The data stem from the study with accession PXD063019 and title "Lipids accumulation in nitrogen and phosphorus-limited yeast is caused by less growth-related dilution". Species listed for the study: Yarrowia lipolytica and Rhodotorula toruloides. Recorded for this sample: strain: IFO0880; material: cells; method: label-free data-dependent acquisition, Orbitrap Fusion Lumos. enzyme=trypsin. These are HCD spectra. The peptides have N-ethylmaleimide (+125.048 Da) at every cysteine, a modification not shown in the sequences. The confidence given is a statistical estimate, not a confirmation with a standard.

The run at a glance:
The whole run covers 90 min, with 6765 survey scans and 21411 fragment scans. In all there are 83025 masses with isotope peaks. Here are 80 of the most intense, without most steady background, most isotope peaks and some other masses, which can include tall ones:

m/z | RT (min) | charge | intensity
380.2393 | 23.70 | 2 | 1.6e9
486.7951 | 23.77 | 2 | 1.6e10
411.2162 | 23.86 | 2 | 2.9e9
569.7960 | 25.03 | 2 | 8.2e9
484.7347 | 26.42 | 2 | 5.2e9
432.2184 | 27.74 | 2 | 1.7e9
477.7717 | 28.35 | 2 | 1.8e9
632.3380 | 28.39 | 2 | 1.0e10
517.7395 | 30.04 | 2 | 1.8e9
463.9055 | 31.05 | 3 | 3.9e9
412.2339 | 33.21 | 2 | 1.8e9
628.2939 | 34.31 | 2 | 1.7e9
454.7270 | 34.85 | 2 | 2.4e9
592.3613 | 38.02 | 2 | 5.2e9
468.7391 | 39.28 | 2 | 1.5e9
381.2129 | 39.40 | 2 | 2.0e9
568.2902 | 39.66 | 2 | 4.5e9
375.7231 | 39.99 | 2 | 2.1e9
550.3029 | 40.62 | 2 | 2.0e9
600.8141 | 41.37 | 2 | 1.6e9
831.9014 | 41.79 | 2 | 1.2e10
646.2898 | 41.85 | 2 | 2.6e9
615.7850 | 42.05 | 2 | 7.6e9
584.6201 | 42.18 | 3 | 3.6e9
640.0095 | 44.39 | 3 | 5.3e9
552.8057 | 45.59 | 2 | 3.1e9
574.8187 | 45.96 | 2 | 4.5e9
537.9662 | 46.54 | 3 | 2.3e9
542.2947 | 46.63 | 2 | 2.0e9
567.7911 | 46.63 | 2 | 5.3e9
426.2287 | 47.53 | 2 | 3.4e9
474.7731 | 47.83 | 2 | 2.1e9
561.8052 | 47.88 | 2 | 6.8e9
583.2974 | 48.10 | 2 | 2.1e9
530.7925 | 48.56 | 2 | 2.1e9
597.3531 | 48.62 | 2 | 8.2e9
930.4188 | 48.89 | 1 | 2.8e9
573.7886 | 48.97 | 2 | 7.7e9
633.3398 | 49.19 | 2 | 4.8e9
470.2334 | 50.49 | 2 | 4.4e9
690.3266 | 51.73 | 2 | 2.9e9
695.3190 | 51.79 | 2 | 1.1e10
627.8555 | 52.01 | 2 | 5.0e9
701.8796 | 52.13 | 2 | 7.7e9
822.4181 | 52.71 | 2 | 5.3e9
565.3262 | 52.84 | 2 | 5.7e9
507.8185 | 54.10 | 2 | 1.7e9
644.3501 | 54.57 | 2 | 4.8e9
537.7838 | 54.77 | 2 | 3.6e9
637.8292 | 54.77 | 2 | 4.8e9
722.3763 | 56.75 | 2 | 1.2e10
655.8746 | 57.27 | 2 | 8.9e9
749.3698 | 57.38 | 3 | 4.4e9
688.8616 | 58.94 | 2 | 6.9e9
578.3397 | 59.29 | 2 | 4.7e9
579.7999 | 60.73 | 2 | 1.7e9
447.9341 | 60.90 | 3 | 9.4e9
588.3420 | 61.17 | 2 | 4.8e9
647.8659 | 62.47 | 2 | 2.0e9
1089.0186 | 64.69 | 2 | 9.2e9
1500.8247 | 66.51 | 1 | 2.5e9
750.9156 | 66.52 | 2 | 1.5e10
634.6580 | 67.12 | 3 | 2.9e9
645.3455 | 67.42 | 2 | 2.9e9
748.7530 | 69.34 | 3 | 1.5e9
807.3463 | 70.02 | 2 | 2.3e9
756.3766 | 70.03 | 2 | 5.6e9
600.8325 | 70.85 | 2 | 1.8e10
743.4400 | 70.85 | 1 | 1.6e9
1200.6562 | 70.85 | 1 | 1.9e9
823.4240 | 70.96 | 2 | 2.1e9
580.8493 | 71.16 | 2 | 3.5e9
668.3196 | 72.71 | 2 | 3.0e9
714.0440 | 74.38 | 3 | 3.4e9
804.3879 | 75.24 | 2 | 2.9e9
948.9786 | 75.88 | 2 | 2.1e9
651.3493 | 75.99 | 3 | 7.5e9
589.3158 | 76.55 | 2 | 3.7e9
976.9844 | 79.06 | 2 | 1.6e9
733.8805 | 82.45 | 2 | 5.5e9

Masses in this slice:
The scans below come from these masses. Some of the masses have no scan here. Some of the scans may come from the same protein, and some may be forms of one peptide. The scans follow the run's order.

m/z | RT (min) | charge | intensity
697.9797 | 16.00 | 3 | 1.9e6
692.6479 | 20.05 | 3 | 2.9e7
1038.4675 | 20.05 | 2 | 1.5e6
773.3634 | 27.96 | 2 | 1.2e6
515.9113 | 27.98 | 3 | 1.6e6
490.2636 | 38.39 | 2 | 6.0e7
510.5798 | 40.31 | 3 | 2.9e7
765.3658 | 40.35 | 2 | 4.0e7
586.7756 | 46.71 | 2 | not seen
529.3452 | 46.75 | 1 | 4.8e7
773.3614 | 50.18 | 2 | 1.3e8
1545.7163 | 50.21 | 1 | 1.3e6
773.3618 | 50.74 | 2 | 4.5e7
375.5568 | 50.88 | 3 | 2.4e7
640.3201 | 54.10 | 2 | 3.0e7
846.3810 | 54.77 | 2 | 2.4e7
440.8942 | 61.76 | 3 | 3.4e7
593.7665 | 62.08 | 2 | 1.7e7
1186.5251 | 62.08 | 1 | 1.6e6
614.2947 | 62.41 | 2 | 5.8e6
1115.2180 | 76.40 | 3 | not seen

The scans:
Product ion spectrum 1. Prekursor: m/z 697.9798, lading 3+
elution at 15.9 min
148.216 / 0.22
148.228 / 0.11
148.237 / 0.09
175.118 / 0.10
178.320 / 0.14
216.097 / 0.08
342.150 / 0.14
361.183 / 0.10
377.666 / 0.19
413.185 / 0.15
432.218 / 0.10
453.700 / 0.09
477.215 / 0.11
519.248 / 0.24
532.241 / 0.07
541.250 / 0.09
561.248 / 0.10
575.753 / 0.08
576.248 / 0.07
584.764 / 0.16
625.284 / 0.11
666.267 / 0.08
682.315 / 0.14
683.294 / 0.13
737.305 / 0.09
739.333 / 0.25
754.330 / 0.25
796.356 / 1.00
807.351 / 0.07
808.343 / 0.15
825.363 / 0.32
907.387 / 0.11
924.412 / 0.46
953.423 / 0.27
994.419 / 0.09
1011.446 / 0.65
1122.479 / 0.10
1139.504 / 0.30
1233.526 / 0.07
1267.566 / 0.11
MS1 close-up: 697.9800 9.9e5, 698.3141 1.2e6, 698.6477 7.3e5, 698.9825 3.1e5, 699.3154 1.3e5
Peaks accounted for:
  175.118 y1
  216.097 internal-QS
  342.150 b6++
  361.183 y3
  377.666 b7++
  413.185 b8++
  432.218 y4
  453.700 y9-H2O++
  477.215 b9++
  519.248 y5
  532.241 b10-H2O++
  541.250 b10++
  561.248 y11-H2O++
  575.753 b11-H2O++
  576.248 b11-NH3++
  584.764 b11++
  625.284 y12-H2O++
  666.267 b6-NH3
  682.315 y6
  683.294 b6
  737.305 b7-NH3
  739.333 y7
  754.330 b7
  796.356 y8
  807.351 b8-H2O
  808.343 b8-NH3
  825.363 b8
  907.387 y9-NH3
  924.412 y9
  953.423 b9
  994.419 y10-NH3
  1011.446 y10
  1122.479 y11-NH3
  1139.504 y11
  1267.566 y12
Match: QHAQAM(ox)AAQQSQGGYSAADR - high
Source protein: Uncharacterized protein (FGENESH: predicted gene_1.60, A0A0K3C3Q0)

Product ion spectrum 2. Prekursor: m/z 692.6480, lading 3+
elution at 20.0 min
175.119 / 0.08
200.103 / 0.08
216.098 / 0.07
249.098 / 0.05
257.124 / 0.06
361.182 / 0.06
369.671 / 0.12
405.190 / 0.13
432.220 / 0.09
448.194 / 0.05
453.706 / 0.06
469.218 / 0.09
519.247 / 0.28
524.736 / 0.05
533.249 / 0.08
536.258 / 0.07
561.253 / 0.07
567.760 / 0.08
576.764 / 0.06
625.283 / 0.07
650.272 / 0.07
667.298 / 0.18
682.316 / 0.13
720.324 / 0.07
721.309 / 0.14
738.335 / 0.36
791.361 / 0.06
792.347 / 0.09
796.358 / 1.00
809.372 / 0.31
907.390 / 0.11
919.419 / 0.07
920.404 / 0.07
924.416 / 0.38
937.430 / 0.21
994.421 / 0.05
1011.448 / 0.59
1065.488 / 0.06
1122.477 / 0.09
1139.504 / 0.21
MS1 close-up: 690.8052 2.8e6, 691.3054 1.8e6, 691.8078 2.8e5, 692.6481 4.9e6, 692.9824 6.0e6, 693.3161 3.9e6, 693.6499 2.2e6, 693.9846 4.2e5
Against scan 1, the neutral mass is about 16.00 Da lighter. Shared peaks include that scan's y3, y4, y5, y6, y8, y9, y10 and y11. Moved by the same mass, divided by the ion's charge: that scan's b6 to 667.298, b7 to 738.335, b7++ to 369.671, b8 to 809.372, b8++ to 405.190.
Peaks accounted for:
  175.119 y1
  200.103 internal-AQ
  216.098 internal-QS
  249.098 b2-NH3
  257.124 internal-QQ
  361.182 y3
  369.671 b7++
  405.190 b8++
  432.220 y4
  448.194 b4-NH3
  453.706 y9-H2O++
  469.218 b9++
  519.247 y5
  524.736 b10-NH3++
  533.249 b10++
  536.258 b5
  561.253 y11-H2O++
  567.760 b11-H2O++
  576.764 b11++
  625.283 y12-H2O++
  650.272 b6-NH3
  667.298 b6
  682.316 y6
  720.324 b7-H2O
  721.309 b7-NH3
  738.335 b7
  791.361 b8-H2O
  792.347 b8-NH3
  796.358 y8
  809.372 b8
  907.390 y9-NH3
  919.419 b9-H2O
  920.404 b9-NH3
  924.416 y9
  937.430 b9
  994.421 y10-NH3
  1011.448 y10
  1065.488 b10
  1122.477 y11-NH3
  1139.504 y11
Match: QHAQAMAAQQSQGGYSAADR - high
Source protein: Uncharacterized protein (FGENESH: predicted gene_1.60, A0A0K3C3Q0)

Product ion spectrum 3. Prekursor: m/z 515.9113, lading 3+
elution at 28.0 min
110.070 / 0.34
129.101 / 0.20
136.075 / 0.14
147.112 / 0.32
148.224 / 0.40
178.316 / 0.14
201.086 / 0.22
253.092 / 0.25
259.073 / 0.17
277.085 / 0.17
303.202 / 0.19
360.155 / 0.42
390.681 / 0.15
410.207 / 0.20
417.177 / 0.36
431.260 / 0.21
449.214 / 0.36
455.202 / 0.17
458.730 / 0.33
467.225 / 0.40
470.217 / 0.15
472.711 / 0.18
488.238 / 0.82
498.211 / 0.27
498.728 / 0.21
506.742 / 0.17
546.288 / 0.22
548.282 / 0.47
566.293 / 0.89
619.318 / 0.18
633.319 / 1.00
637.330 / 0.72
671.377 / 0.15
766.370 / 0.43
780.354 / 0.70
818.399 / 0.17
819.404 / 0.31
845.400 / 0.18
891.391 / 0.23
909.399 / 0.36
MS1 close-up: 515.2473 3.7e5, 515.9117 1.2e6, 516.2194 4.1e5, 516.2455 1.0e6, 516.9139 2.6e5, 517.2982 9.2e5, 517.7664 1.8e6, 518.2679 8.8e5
Peaks accounted for:
  110.070 immonium H
  129.101 y1-H2O
  147.112 y1
  201.086 internal-AE
  253.092 b2
  259.073 internal-EM(ox)-H2O
  277.085 internal-EM(ox)
  303.202 y3
  390.681 y7++
  431.260 y4
  449.214 b4-H2O
  455.202 y8++
  467.225 b4
  546.288 y5
  548.282 b5-H2O
  566.293 b5
  619.318 b6-H2O
  633.319 y6
  637.330 b6
  766.370 b7
  780.354 y7
  845.400 y8-CH4SO
  891.391 y8-H2O
  909.399 y8
Match: HDLTVAEM(ox)SDQGVK - high
Source protein: Galactose-1-phosphate uridylyltransferase (AAT19DRAFT_11332, A0A2S9ZXY1)

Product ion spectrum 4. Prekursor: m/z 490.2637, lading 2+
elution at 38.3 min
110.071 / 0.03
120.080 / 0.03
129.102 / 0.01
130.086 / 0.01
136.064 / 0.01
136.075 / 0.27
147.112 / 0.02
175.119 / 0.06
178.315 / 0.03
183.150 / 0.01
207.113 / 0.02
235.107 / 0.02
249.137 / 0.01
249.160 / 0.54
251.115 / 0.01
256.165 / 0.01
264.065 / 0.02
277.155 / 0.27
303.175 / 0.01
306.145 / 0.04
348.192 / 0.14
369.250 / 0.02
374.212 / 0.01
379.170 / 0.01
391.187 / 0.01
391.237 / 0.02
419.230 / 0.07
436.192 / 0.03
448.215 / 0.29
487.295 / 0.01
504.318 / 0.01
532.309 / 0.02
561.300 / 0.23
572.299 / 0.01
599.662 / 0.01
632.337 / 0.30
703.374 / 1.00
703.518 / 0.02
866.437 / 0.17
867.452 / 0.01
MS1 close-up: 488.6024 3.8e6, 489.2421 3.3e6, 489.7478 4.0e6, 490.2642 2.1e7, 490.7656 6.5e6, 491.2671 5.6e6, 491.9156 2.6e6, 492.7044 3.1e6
Peaks accounted for:
  136.075 immonium Y
  175.119 y1
  207.113 internal-YA-CO
  235.107 internal-YA
  249.160 a2
  256.165 internal-AAL
  277.155 b2
  306.145 internal-YAA
  348.192 b3
  391.237 a4
  419.230 b4
  448.215 y4
  504.318 a5
  532.309 b5
  561.300 y5
  632.337 y6
  703.374 y7
  866.437 y8
Match: LYAALGTDR - high
Source protein: Uncharacterized protein (FGENESH: predicted gene_1.60, A0A0K3C3Q0)

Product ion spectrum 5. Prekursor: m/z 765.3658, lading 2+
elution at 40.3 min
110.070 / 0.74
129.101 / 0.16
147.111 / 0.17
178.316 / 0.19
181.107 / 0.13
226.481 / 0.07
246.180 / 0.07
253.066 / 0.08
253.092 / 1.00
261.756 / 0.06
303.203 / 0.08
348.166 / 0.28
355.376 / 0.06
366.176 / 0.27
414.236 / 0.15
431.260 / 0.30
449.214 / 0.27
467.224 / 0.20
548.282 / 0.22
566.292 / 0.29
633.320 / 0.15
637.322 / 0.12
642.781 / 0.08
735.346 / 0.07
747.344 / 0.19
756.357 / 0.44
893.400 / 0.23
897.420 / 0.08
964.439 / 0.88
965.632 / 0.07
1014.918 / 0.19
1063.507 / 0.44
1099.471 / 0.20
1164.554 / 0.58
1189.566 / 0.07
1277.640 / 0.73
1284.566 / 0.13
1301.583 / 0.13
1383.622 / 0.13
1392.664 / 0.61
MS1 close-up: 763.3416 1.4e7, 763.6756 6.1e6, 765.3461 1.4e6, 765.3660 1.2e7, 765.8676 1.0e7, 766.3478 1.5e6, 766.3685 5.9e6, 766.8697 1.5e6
Compared with scan 3, the neutral mass is about 16.00 Da lighter. Recurring here: scan 3's b2, b4, b5, b6, y1, y3, y4 and y6. Shifted by that mass: scan 3's y8 to 893.400.
Peaks accounted for:
  110.070 immonium H
  129.101 y1-H2O
  147.111 y1
  246.180 y2
  253.092 b2
  303.203 y3
  348.166 b3-H2O
  366.176 b3
  414.236 y4-NH3
  431.260 y4
  449.214 b8++
  467.224 b4
  548.282 b5-H2O
  566.292 b5
  633.320 y6
  637.322 b6
  642.781 b12++
  756.357 p-H2O++
  893.400 y8
  897.420 b8
  964.439 y9
  1063.507 y10
  1099.471 b10
  1164.554 y11
  1277.640 y12
  1383.622 b13
  1392.664 y13
Match: HDLTVAEMSDQGVK - high
Source protein: Galactose-1-phosphate uridylyltransferase (AAT19DRAFT_11332, A0A2S9ZXY1)

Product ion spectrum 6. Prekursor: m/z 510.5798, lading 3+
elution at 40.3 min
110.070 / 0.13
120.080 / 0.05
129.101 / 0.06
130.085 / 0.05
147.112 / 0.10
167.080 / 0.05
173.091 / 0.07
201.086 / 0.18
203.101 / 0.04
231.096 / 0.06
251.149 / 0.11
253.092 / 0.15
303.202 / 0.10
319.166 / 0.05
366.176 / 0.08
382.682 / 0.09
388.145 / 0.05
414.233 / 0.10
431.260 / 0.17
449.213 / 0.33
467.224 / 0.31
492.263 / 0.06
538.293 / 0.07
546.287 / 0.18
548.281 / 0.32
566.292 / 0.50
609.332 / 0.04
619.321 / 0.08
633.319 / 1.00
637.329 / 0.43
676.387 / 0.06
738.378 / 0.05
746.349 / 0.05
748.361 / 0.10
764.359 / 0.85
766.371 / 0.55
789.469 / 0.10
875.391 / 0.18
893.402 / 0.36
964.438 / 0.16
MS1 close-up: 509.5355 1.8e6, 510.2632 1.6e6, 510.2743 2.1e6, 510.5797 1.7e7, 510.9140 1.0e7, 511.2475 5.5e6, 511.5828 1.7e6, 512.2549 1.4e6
Same neutral mass as scan 5, at another charge and at about the same time. Recurring here: that scan's b6, b8++, y1, y3, y4, y6, y8 and y9.
Peaks accounted for:
  110.070 immonium H
  129.101 y1-H2O
  130.085 y1-NH3
  147.112 y1
  173.091 internal-AE-CO
  201.086 internal-AE
  253.092 b2
  303.202 y3
  319.166 b6++
  366.176 b3
  382.682 y7++
  388.145 internal-SDQG
  414.233 y4-NH3
  431.260 y4
  449.213 b8++
  467.224 b4
  538.293 a5
  546.287 y5
  548.281 b5-H2O
  566.292 b5
  609.332 a6
  619.321 b6-H2O
  633.319 y6
  637.329 b6
  738.378 a7
  746.349 y7-H2O
  748.361 b7-H2O
  764.359 y7
  766.371 b7
  875.391 y8-H2O
  893.402 y8
  964.438 y9
Match: HDLTVAEMSDQGVK - high
Source protein: Galactose-1-phosphate uridylyltransferase (AAT19DRAFT_11332, A0A2S9ZXY1)

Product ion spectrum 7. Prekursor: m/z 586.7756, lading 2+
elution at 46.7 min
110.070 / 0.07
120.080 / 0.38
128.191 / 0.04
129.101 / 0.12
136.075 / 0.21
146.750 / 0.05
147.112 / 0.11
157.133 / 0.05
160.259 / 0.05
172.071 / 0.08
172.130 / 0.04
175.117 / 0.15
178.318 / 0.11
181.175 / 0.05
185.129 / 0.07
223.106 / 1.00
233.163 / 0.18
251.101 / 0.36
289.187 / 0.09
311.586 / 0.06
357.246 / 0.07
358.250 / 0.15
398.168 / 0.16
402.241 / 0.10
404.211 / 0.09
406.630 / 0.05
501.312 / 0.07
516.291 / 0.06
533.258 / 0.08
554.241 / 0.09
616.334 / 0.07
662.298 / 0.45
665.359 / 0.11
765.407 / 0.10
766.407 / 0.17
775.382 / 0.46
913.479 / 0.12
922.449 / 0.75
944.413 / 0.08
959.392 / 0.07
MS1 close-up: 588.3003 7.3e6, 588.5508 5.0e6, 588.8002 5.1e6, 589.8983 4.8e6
Peaks accounted for:
  120.080 immonium F
  129.101 y1-H2O
  136.075 immonium Y
  147.112 y1
  223.106 a2
  251.101 b2
  289.187 y3
  398.168 b3
  404.211 y4
  533.258 y5
  662.298 y6
  775.382 y7
  922.449 y8
Match: SYFLEEDAAK - high
Source protein: RHTO0S18e00298g1_1 (RHTO0S_18e00298g, A0A061BES9)

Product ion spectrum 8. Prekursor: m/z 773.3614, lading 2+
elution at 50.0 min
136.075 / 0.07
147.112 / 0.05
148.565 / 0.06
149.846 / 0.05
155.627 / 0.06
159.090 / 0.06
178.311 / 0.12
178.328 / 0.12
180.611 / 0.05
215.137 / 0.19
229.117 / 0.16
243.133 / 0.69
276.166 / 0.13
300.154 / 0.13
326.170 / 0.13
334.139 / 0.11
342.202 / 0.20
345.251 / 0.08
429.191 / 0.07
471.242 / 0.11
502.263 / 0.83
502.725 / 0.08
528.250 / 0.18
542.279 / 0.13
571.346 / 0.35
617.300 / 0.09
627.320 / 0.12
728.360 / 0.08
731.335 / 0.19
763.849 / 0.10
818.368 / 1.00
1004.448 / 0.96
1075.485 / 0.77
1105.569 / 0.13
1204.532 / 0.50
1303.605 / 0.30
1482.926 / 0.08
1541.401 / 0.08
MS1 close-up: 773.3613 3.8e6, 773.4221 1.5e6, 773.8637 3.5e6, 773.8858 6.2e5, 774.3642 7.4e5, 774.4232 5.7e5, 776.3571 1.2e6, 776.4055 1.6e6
Peaks accounted for:
  159.090 immonium W
  215.137 a2
  229.117 internal-EV
  243.133 b2
  276.166 y2
  300.154 internal-VEA
  342.202 b3
  471.242 b4
  502.263 y4
  502.725 y8++
  542.279 b5
  617.300 y5
  728.360 b6
  731.335 y6
  818.368 y7
  1004.448 y8
  1075.485 y9
  1204.532 y10
  1303.605 y11
Match: LEVEAWSNDPETR - high
Source protein: Phosphatidylethanolamine-binding protein PEBP (AAT19DRAFT_8718, A0A2T0AI50)

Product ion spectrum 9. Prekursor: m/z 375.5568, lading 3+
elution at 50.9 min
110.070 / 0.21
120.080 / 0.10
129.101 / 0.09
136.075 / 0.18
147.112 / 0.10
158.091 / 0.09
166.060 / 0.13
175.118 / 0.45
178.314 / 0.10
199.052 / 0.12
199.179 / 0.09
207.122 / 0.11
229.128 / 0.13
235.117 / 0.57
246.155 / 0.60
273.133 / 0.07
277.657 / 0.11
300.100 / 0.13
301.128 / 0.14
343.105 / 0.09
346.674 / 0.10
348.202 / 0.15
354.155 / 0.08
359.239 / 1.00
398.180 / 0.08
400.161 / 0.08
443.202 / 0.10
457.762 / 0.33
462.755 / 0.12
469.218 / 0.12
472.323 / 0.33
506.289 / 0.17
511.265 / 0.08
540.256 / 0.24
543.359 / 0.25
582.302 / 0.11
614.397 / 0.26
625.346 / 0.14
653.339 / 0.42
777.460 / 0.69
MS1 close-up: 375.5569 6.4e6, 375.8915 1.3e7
Peaks accounted for:
  110.070 immonium H
  136.075 immonium Y
  158.091 y1-NH3
  175.118 y1
  207.122 internal-PH-CO
  229.128 y2-NH3
  235.117 internal-PH
  246.155 y2
  273.133 internal-HY-CO
  301.128 internal-HY
  348.202 b3
  359.239 y3
  398.180 internal-PHY
  443.202 internal-HYAA
  457.762 y8++
  469.218 internal-PHYA
  472.323 y4
  506.289 y9++
  511.265 b4
  540.256 internal-PHYAA
  543.359 y5
  582.302 b5
  614.397 y6
  625.346 a6
  653.339 b6
  777.460 y7
Match: LPHYAALLAR - high
Source protein: Uncharacterized protein (FGENESH: predicted gene_1.60, A0A0K3C3Q0)

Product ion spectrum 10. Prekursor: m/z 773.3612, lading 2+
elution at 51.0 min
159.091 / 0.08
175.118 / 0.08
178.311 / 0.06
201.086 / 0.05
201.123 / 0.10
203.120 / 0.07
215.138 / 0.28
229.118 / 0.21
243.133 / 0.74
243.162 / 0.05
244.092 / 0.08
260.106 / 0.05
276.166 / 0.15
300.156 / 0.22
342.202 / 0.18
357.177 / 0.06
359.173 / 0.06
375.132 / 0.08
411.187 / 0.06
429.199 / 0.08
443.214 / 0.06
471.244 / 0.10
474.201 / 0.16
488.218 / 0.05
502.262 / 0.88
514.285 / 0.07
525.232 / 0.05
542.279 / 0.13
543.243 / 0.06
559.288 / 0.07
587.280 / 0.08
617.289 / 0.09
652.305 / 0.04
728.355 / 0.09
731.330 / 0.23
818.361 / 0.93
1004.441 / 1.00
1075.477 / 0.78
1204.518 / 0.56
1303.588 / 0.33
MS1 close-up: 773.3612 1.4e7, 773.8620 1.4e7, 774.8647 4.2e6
Same precursor as scan 8. Shared peaks include scan 8's y4, y5, y6, y7, y8, y9, y10 and y11.
Peaks accounted for:
  159.091 immonium W
  175.118 y1
  201.086 internal-EA
  201.123 internal-EV-CO
  215.138 a2
  229.118 internal-EV
  243.133 b2
  276.166 y2
  300.156 internal-VEA
  342.202 b3
  429.199 internal-EVEA
  471.244 b4
  502.262 y4
  514.285 a5
  542.279 b5
  617.289 y5
  728.355 b6
  731.330 y6
  818.361 y7
  1004.441 y8
  1075.477 y9
  1204.518 y10
  1303.588 y11
Match: LEVEAWSNDPETR - high
Source protein: Phosphatidylethanolamine-binding protein PEBP (AAT19DRAFT_8718, A0A2T0AI50)

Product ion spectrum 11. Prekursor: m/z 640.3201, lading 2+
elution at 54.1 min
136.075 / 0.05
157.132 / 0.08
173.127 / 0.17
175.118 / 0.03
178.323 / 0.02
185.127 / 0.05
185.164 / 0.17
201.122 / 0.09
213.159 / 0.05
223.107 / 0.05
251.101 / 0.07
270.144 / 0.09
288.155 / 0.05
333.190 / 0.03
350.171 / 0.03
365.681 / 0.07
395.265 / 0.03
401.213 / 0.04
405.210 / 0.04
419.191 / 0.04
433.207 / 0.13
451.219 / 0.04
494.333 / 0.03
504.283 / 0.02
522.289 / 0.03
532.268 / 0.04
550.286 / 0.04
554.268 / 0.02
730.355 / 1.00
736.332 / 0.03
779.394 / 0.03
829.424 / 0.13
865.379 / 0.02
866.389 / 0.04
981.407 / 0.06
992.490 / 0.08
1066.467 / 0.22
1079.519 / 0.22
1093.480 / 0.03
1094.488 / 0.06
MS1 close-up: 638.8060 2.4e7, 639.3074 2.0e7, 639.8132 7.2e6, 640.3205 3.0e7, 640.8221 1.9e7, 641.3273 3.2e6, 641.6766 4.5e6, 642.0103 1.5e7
Peaks accounted for:
  136.075 immonium Y
  173.127 a2
  175.118 y1
  201.122 b2
  223.107 internal-SY-CO
  251.101 internal-SY
  270.144 b3-H2O
  288.155 b3
  350.171 internal-SYV
  365.681 y6++
  401.213 y3
  433.207 b4-H2O
  451.219 b4
  522.289 a5
  550.286 b5
  730.355 y6
  829.424 y7
  992.490 y8
  1079.519 y9
Match: SLSYVPTMPER - high
Source protein: Galactose-1-phosphate uridylyltransferase (AAT19DRAFT_11332, A0A2S9ZXY1)

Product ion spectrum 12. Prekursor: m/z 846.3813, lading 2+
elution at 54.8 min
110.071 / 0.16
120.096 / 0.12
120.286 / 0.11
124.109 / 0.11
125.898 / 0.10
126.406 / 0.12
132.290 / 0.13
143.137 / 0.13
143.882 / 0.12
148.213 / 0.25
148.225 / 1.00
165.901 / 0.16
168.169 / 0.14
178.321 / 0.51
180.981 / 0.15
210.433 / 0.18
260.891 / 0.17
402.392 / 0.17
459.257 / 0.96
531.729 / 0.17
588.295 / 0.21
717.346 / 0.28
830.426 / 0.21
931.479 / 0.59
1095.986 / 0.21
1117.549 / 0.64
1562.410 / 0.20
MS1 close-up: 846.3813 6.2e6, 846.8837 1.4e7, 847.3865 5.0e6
Peaks accounted for:
  459.257 y5
  588.295 y6
  717.346 y7
  830.426 y8
  931.479 y9
  1117.549 y10
Match: GMQEEWTLEEPASGK - fairly high
Source protein: RHTO0S07e08174g1_1 (RHTO0S_07e08174g, A0A061B854)

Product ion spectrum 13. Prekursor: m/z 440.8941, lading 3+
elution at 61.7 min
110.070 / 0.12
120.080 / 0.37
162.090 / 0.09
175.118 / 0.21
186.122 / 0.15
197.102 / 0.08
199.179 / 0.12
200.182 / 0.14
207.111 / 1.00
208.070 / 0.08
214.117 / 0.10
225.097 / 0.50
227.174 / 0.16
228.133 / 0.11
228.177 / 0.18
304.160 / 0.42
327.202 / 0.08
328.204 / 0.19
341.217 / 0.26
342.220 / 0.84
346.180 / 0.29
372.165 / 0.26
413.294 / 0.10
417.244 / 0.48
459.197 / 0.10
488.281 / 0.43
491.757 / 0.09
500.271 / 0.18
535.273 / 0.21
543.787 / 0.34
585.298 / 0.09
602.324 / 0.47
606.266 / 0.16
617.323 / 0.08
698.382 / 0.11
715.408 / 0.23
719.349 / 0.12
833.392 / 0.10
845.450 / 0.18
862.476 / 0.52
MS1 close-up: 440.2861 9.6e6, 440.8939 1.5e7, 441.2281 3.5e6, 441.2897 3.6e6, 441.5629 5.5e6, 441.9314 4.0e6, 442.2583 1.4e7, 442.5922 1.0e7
Peaks accounted for:
  110.070 immonium H
  120.080 immonium F
  175.118 y1
  197.102 internal-SH-CO
  207.111 a2
  225.097 internal-SH
  228.133 internal-LN
  304.160 y2
  372.165 internal-FSH
  417.244 y3
  459.197 b4
  488.281 y4
  491.757 y8-NH3++
  500.271 y8++
  535.273 y9-NH3++
  543.787 y9++
  585.298 y5-NH3
  602.324 y5
  606.266 b5
  617.323 y10++
  698.382 y6-NH3
  715.408 y6
  719.349 b6
  833.392 b7
  845.450 y7-NH3
  862.476 y7
Match: SFSHFLNALER - high
Source protein: Uncharacterized protein (FGENESH: predicted gene_1.60, A0A0K3C3Q0)

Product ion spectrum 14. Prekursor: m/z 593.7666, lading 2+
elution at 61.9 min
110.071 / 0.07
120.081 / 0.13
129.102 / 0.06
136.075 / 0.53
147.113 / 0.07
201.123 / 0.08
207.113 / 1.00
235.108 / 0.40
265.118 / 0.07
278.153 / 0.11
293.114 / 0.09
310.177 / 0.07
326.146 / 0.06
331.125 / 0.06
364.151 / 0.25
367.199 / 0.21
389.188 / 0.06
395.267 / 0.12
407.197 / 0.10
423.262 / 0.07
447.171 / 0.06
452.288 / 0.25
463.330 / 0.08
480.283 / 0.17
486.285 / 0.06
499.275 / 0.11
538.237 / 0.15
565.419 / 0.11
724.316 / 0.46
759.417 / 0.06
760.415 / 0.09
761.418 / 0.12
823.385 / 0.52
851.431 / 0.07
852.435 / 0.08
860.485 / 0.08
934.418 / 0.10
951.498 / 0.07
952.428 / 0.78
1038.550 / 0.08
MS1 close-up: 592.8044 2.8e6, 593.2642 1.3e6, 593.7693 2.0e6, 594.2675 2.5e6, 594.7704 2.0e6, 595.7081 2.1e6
Peaks accounted for:
  129.102 y1-H2O
  136.075 immonium Y
  147.113 y1
  207.113 a2
  235.108 b2
  265.118 internal-YE-CO
  278.153 y2
  293.114 internal-YE
  364.151 b3
  389.188 y3-H2O
  407.197 y3
  447.171 internal-WME
  538.237 y4
  724.316 y5
  823.385 y6
  934.418 y7-H2O
  952.428 y7
Match: AYEVWMEMK - high
Source protein: Uncharacterized protein (FGENESH: predicted gene_17.113, A0A0K3CP54)

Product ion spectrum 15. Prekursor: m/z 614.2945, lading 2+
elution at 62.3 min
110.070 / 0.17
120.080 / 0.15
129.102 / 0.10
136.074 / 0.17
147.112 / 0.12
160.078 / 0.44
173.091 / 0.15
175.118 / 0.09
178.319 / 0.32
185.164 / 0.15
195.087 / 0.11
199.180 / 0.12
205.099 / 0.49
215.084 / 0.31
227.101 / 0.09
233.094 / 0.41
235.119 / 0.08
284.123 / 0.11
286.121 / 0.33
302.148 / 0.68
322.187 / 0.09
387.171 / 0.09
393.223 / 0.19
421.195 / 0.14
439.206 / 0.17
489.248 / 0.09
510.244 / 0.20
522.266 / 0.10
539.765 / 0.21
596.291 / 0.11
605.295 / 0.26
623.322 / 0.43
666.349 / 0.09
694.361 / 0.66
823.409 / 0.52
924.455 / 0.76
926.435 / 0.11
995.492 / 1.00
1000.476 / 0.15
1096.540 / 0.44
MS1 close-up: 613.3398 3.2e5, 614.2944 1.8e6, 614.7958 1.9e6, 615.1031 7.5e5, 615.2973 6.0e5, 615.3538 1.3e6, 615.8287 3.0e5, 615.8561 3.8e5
Peaks accounted for:
  110.070 immonium H
  173.091 internal-TA
  205.099 y1
  215.084 b2-H2O
  233.094 b2
  235.119 internal-HP
  286.121 b3-H2O
  302.148 y2
  322.187 internal-LAH
  387.171 b4-H2O
  393.223 internal-ALAH
  421.195 y3-H2O
  439.206 y3
  489.248 y9-H2O++
  510.244 y4
  539.765 y10-H2O++
  605.295 p-H2O++
  623.322 y5
  694.361 y6
  823.409 y7
  924.455 y8
  926.435 b9
  995.492 y9
  1096.540 y10
Match: MTATEALAHPW - high
Source protein: RHTO0S18e00298g1_1 (RHTO0S_18e00298g, A0A061BES9)

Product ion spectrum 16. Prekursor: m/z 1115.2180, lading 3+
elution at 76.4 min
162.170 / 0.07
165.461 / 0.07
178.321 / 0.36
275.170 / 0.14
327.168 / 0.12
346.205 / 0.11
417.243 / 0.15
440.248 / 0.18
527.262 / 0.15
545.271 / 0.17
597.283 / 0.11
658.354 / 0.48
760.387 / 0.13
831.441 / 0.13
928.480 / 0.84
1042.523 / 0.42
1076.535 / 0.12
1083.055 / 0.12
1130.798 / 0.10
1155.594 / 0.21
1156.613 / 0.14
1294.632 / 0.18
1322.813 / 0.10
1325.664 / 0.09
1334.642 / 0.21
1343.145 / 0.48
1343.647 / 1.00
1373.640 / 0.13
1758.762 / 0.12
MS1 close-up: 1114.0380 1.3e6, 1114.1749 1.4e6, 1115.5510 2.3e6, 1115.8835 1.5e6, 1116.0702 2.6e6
Peaks accounted for:
  275.170 y3
  346.205 y4
  417.243 y5
  440.248 internal-PASAL
  527.262 b6-H2O
  545.271 b6
  658.354 b7
  760.387 y9
  928.480 y11
  1042.523 y12
  1334.642 y29-NH3++
  1343.145 y29++
  1343.647 y29++ M+1
Match: FAPASALPPPSFAPNGASTSTSMLNPANSAAAAGAK via the M+1 peak - fairly high
Source protein: Uncharacterized protein (FGENESH: predicted gene_1.60, A0A0K3C3Q0)

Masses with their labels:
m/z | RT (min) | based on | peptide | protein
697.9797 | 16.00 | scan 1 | QHAQAM(ox)AAQQSQGGYSAADR | Uncharacterized protein (A0A0K3C3Q0)
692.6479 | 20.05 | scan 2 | QHAQAMAAQQSQGGYSAADR | Uncharacterized protein (A0A0K3C3Q0)
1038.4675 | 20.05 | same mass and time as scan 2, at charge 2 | QHAQAMAAQQSQGGYSAADR | Uncharacterized protein (A0A0K3C3Q0)
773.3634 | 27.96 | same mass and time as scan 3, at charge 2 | HDLTVAEM(ox)SDQGVK | Galactose-1-phosphate uridylyltransferase (A0A2S9ZXY1)
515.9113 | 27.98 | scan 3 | HDLTVAEM(ox)SDQGVK | Galactose-1-phosphate uridylyltransferase (A0A2S9ZXY1)
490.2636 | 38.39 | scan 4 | LYAALGTDR | Uncharacterized protein (A0A0K3C3Q0)
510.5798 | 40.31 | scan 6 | HDLTVAEMSDQGVK | Galactose-1-phosphate uridylyltransferase (A0A2S9ZXY1)
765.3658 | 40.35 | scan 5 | HDLTVAEMSDQGVK | Galactose-1-phosphate uridylyltransferase (A0A2S9ZXY1)
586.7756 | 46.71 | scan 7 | SYFLEEDAAK | RHTO0S18e00298g1_1 (A0A061BES9)
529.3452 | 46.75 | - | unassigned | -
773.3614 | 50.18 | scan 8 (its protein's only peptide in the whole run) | LEVEAWSNDPETR | Phosphatidylethanolamine-binding protein PEBP (A0A2T0AI50) (rests on one peptide)
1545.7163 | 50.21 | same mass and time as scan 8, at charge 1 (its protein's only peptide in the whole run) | LEVEAWSNDPETR | Phosphatidylethanolamine-binding protein PEBP (A0A2T0AI50) (rests on one peptide)
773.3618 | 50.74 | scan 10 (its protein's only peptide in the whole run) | LEVEAWSNDPETR | Phosphatidylethanolamine-binding protein PEBP (A0A2T0AI50) (rests on one peptide)
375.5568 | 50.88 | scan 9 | LPHYAALLAR | Uncharacterized protein (A0A0K3C3Q0)
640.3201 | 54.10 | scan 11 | SLSYVPTMPER | Galactose-1-phosphate uridylyltransferase (A0A2S9ZXY1)
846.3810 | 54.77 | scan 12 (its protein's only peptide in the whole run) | GMQEEWTLEEPASGK | RHTO0S07e08174g1_1 (A0A061B854) (rests on one peptide)
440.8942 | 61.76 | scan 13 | SFSHFLNALER | Uncharacterized protein (A0A0K3C3Q0)
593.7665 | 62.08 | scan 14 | AYEVWMEMK | Uncharacterized protein (A0A0K3CP54)
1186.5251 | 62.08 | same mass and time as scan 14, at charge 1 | AYEVWMEMK | Uncharacterized protein (A0A0K3CP54)
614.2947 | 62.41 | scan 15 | MTATEALAHPW | RHTO0S18e00298g1_1 (A0A061BES9)
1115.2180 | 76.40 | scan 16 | FAPASALPPPSFAPNGASTSTSMLNPANSAAAAGAK via the M+1 peak | Uncharacterized protein (A0A0K3C3Q0)

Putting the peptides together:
- Scans 1, 2, 4, 9, 13 and 16: 5 peptides of Uncharacterized protein (FGENESH: predicted gene_1.60, A0A0K3C3Q0). These scans cover residues 81-100, 327-362, 556-565, 1005-1013 and 1177-1187 of its 1420 residues.
- Scans 3, 5, 6 and 11: 2 peptides of Galactose-1-phosphate uridylyltransferase (AAT19DRAFT_11332, A0A2S9ZXY1). These scans cover residues 137-150 and 196-206 of its 405 residues.
- Scans 7 and 15: 2 peptides of RHTO0S18e00298g1_1 (RHTO0S_18e00298g, A0A061BES9). These scans cover residues 102-111 and 259-269 of its 366 residues.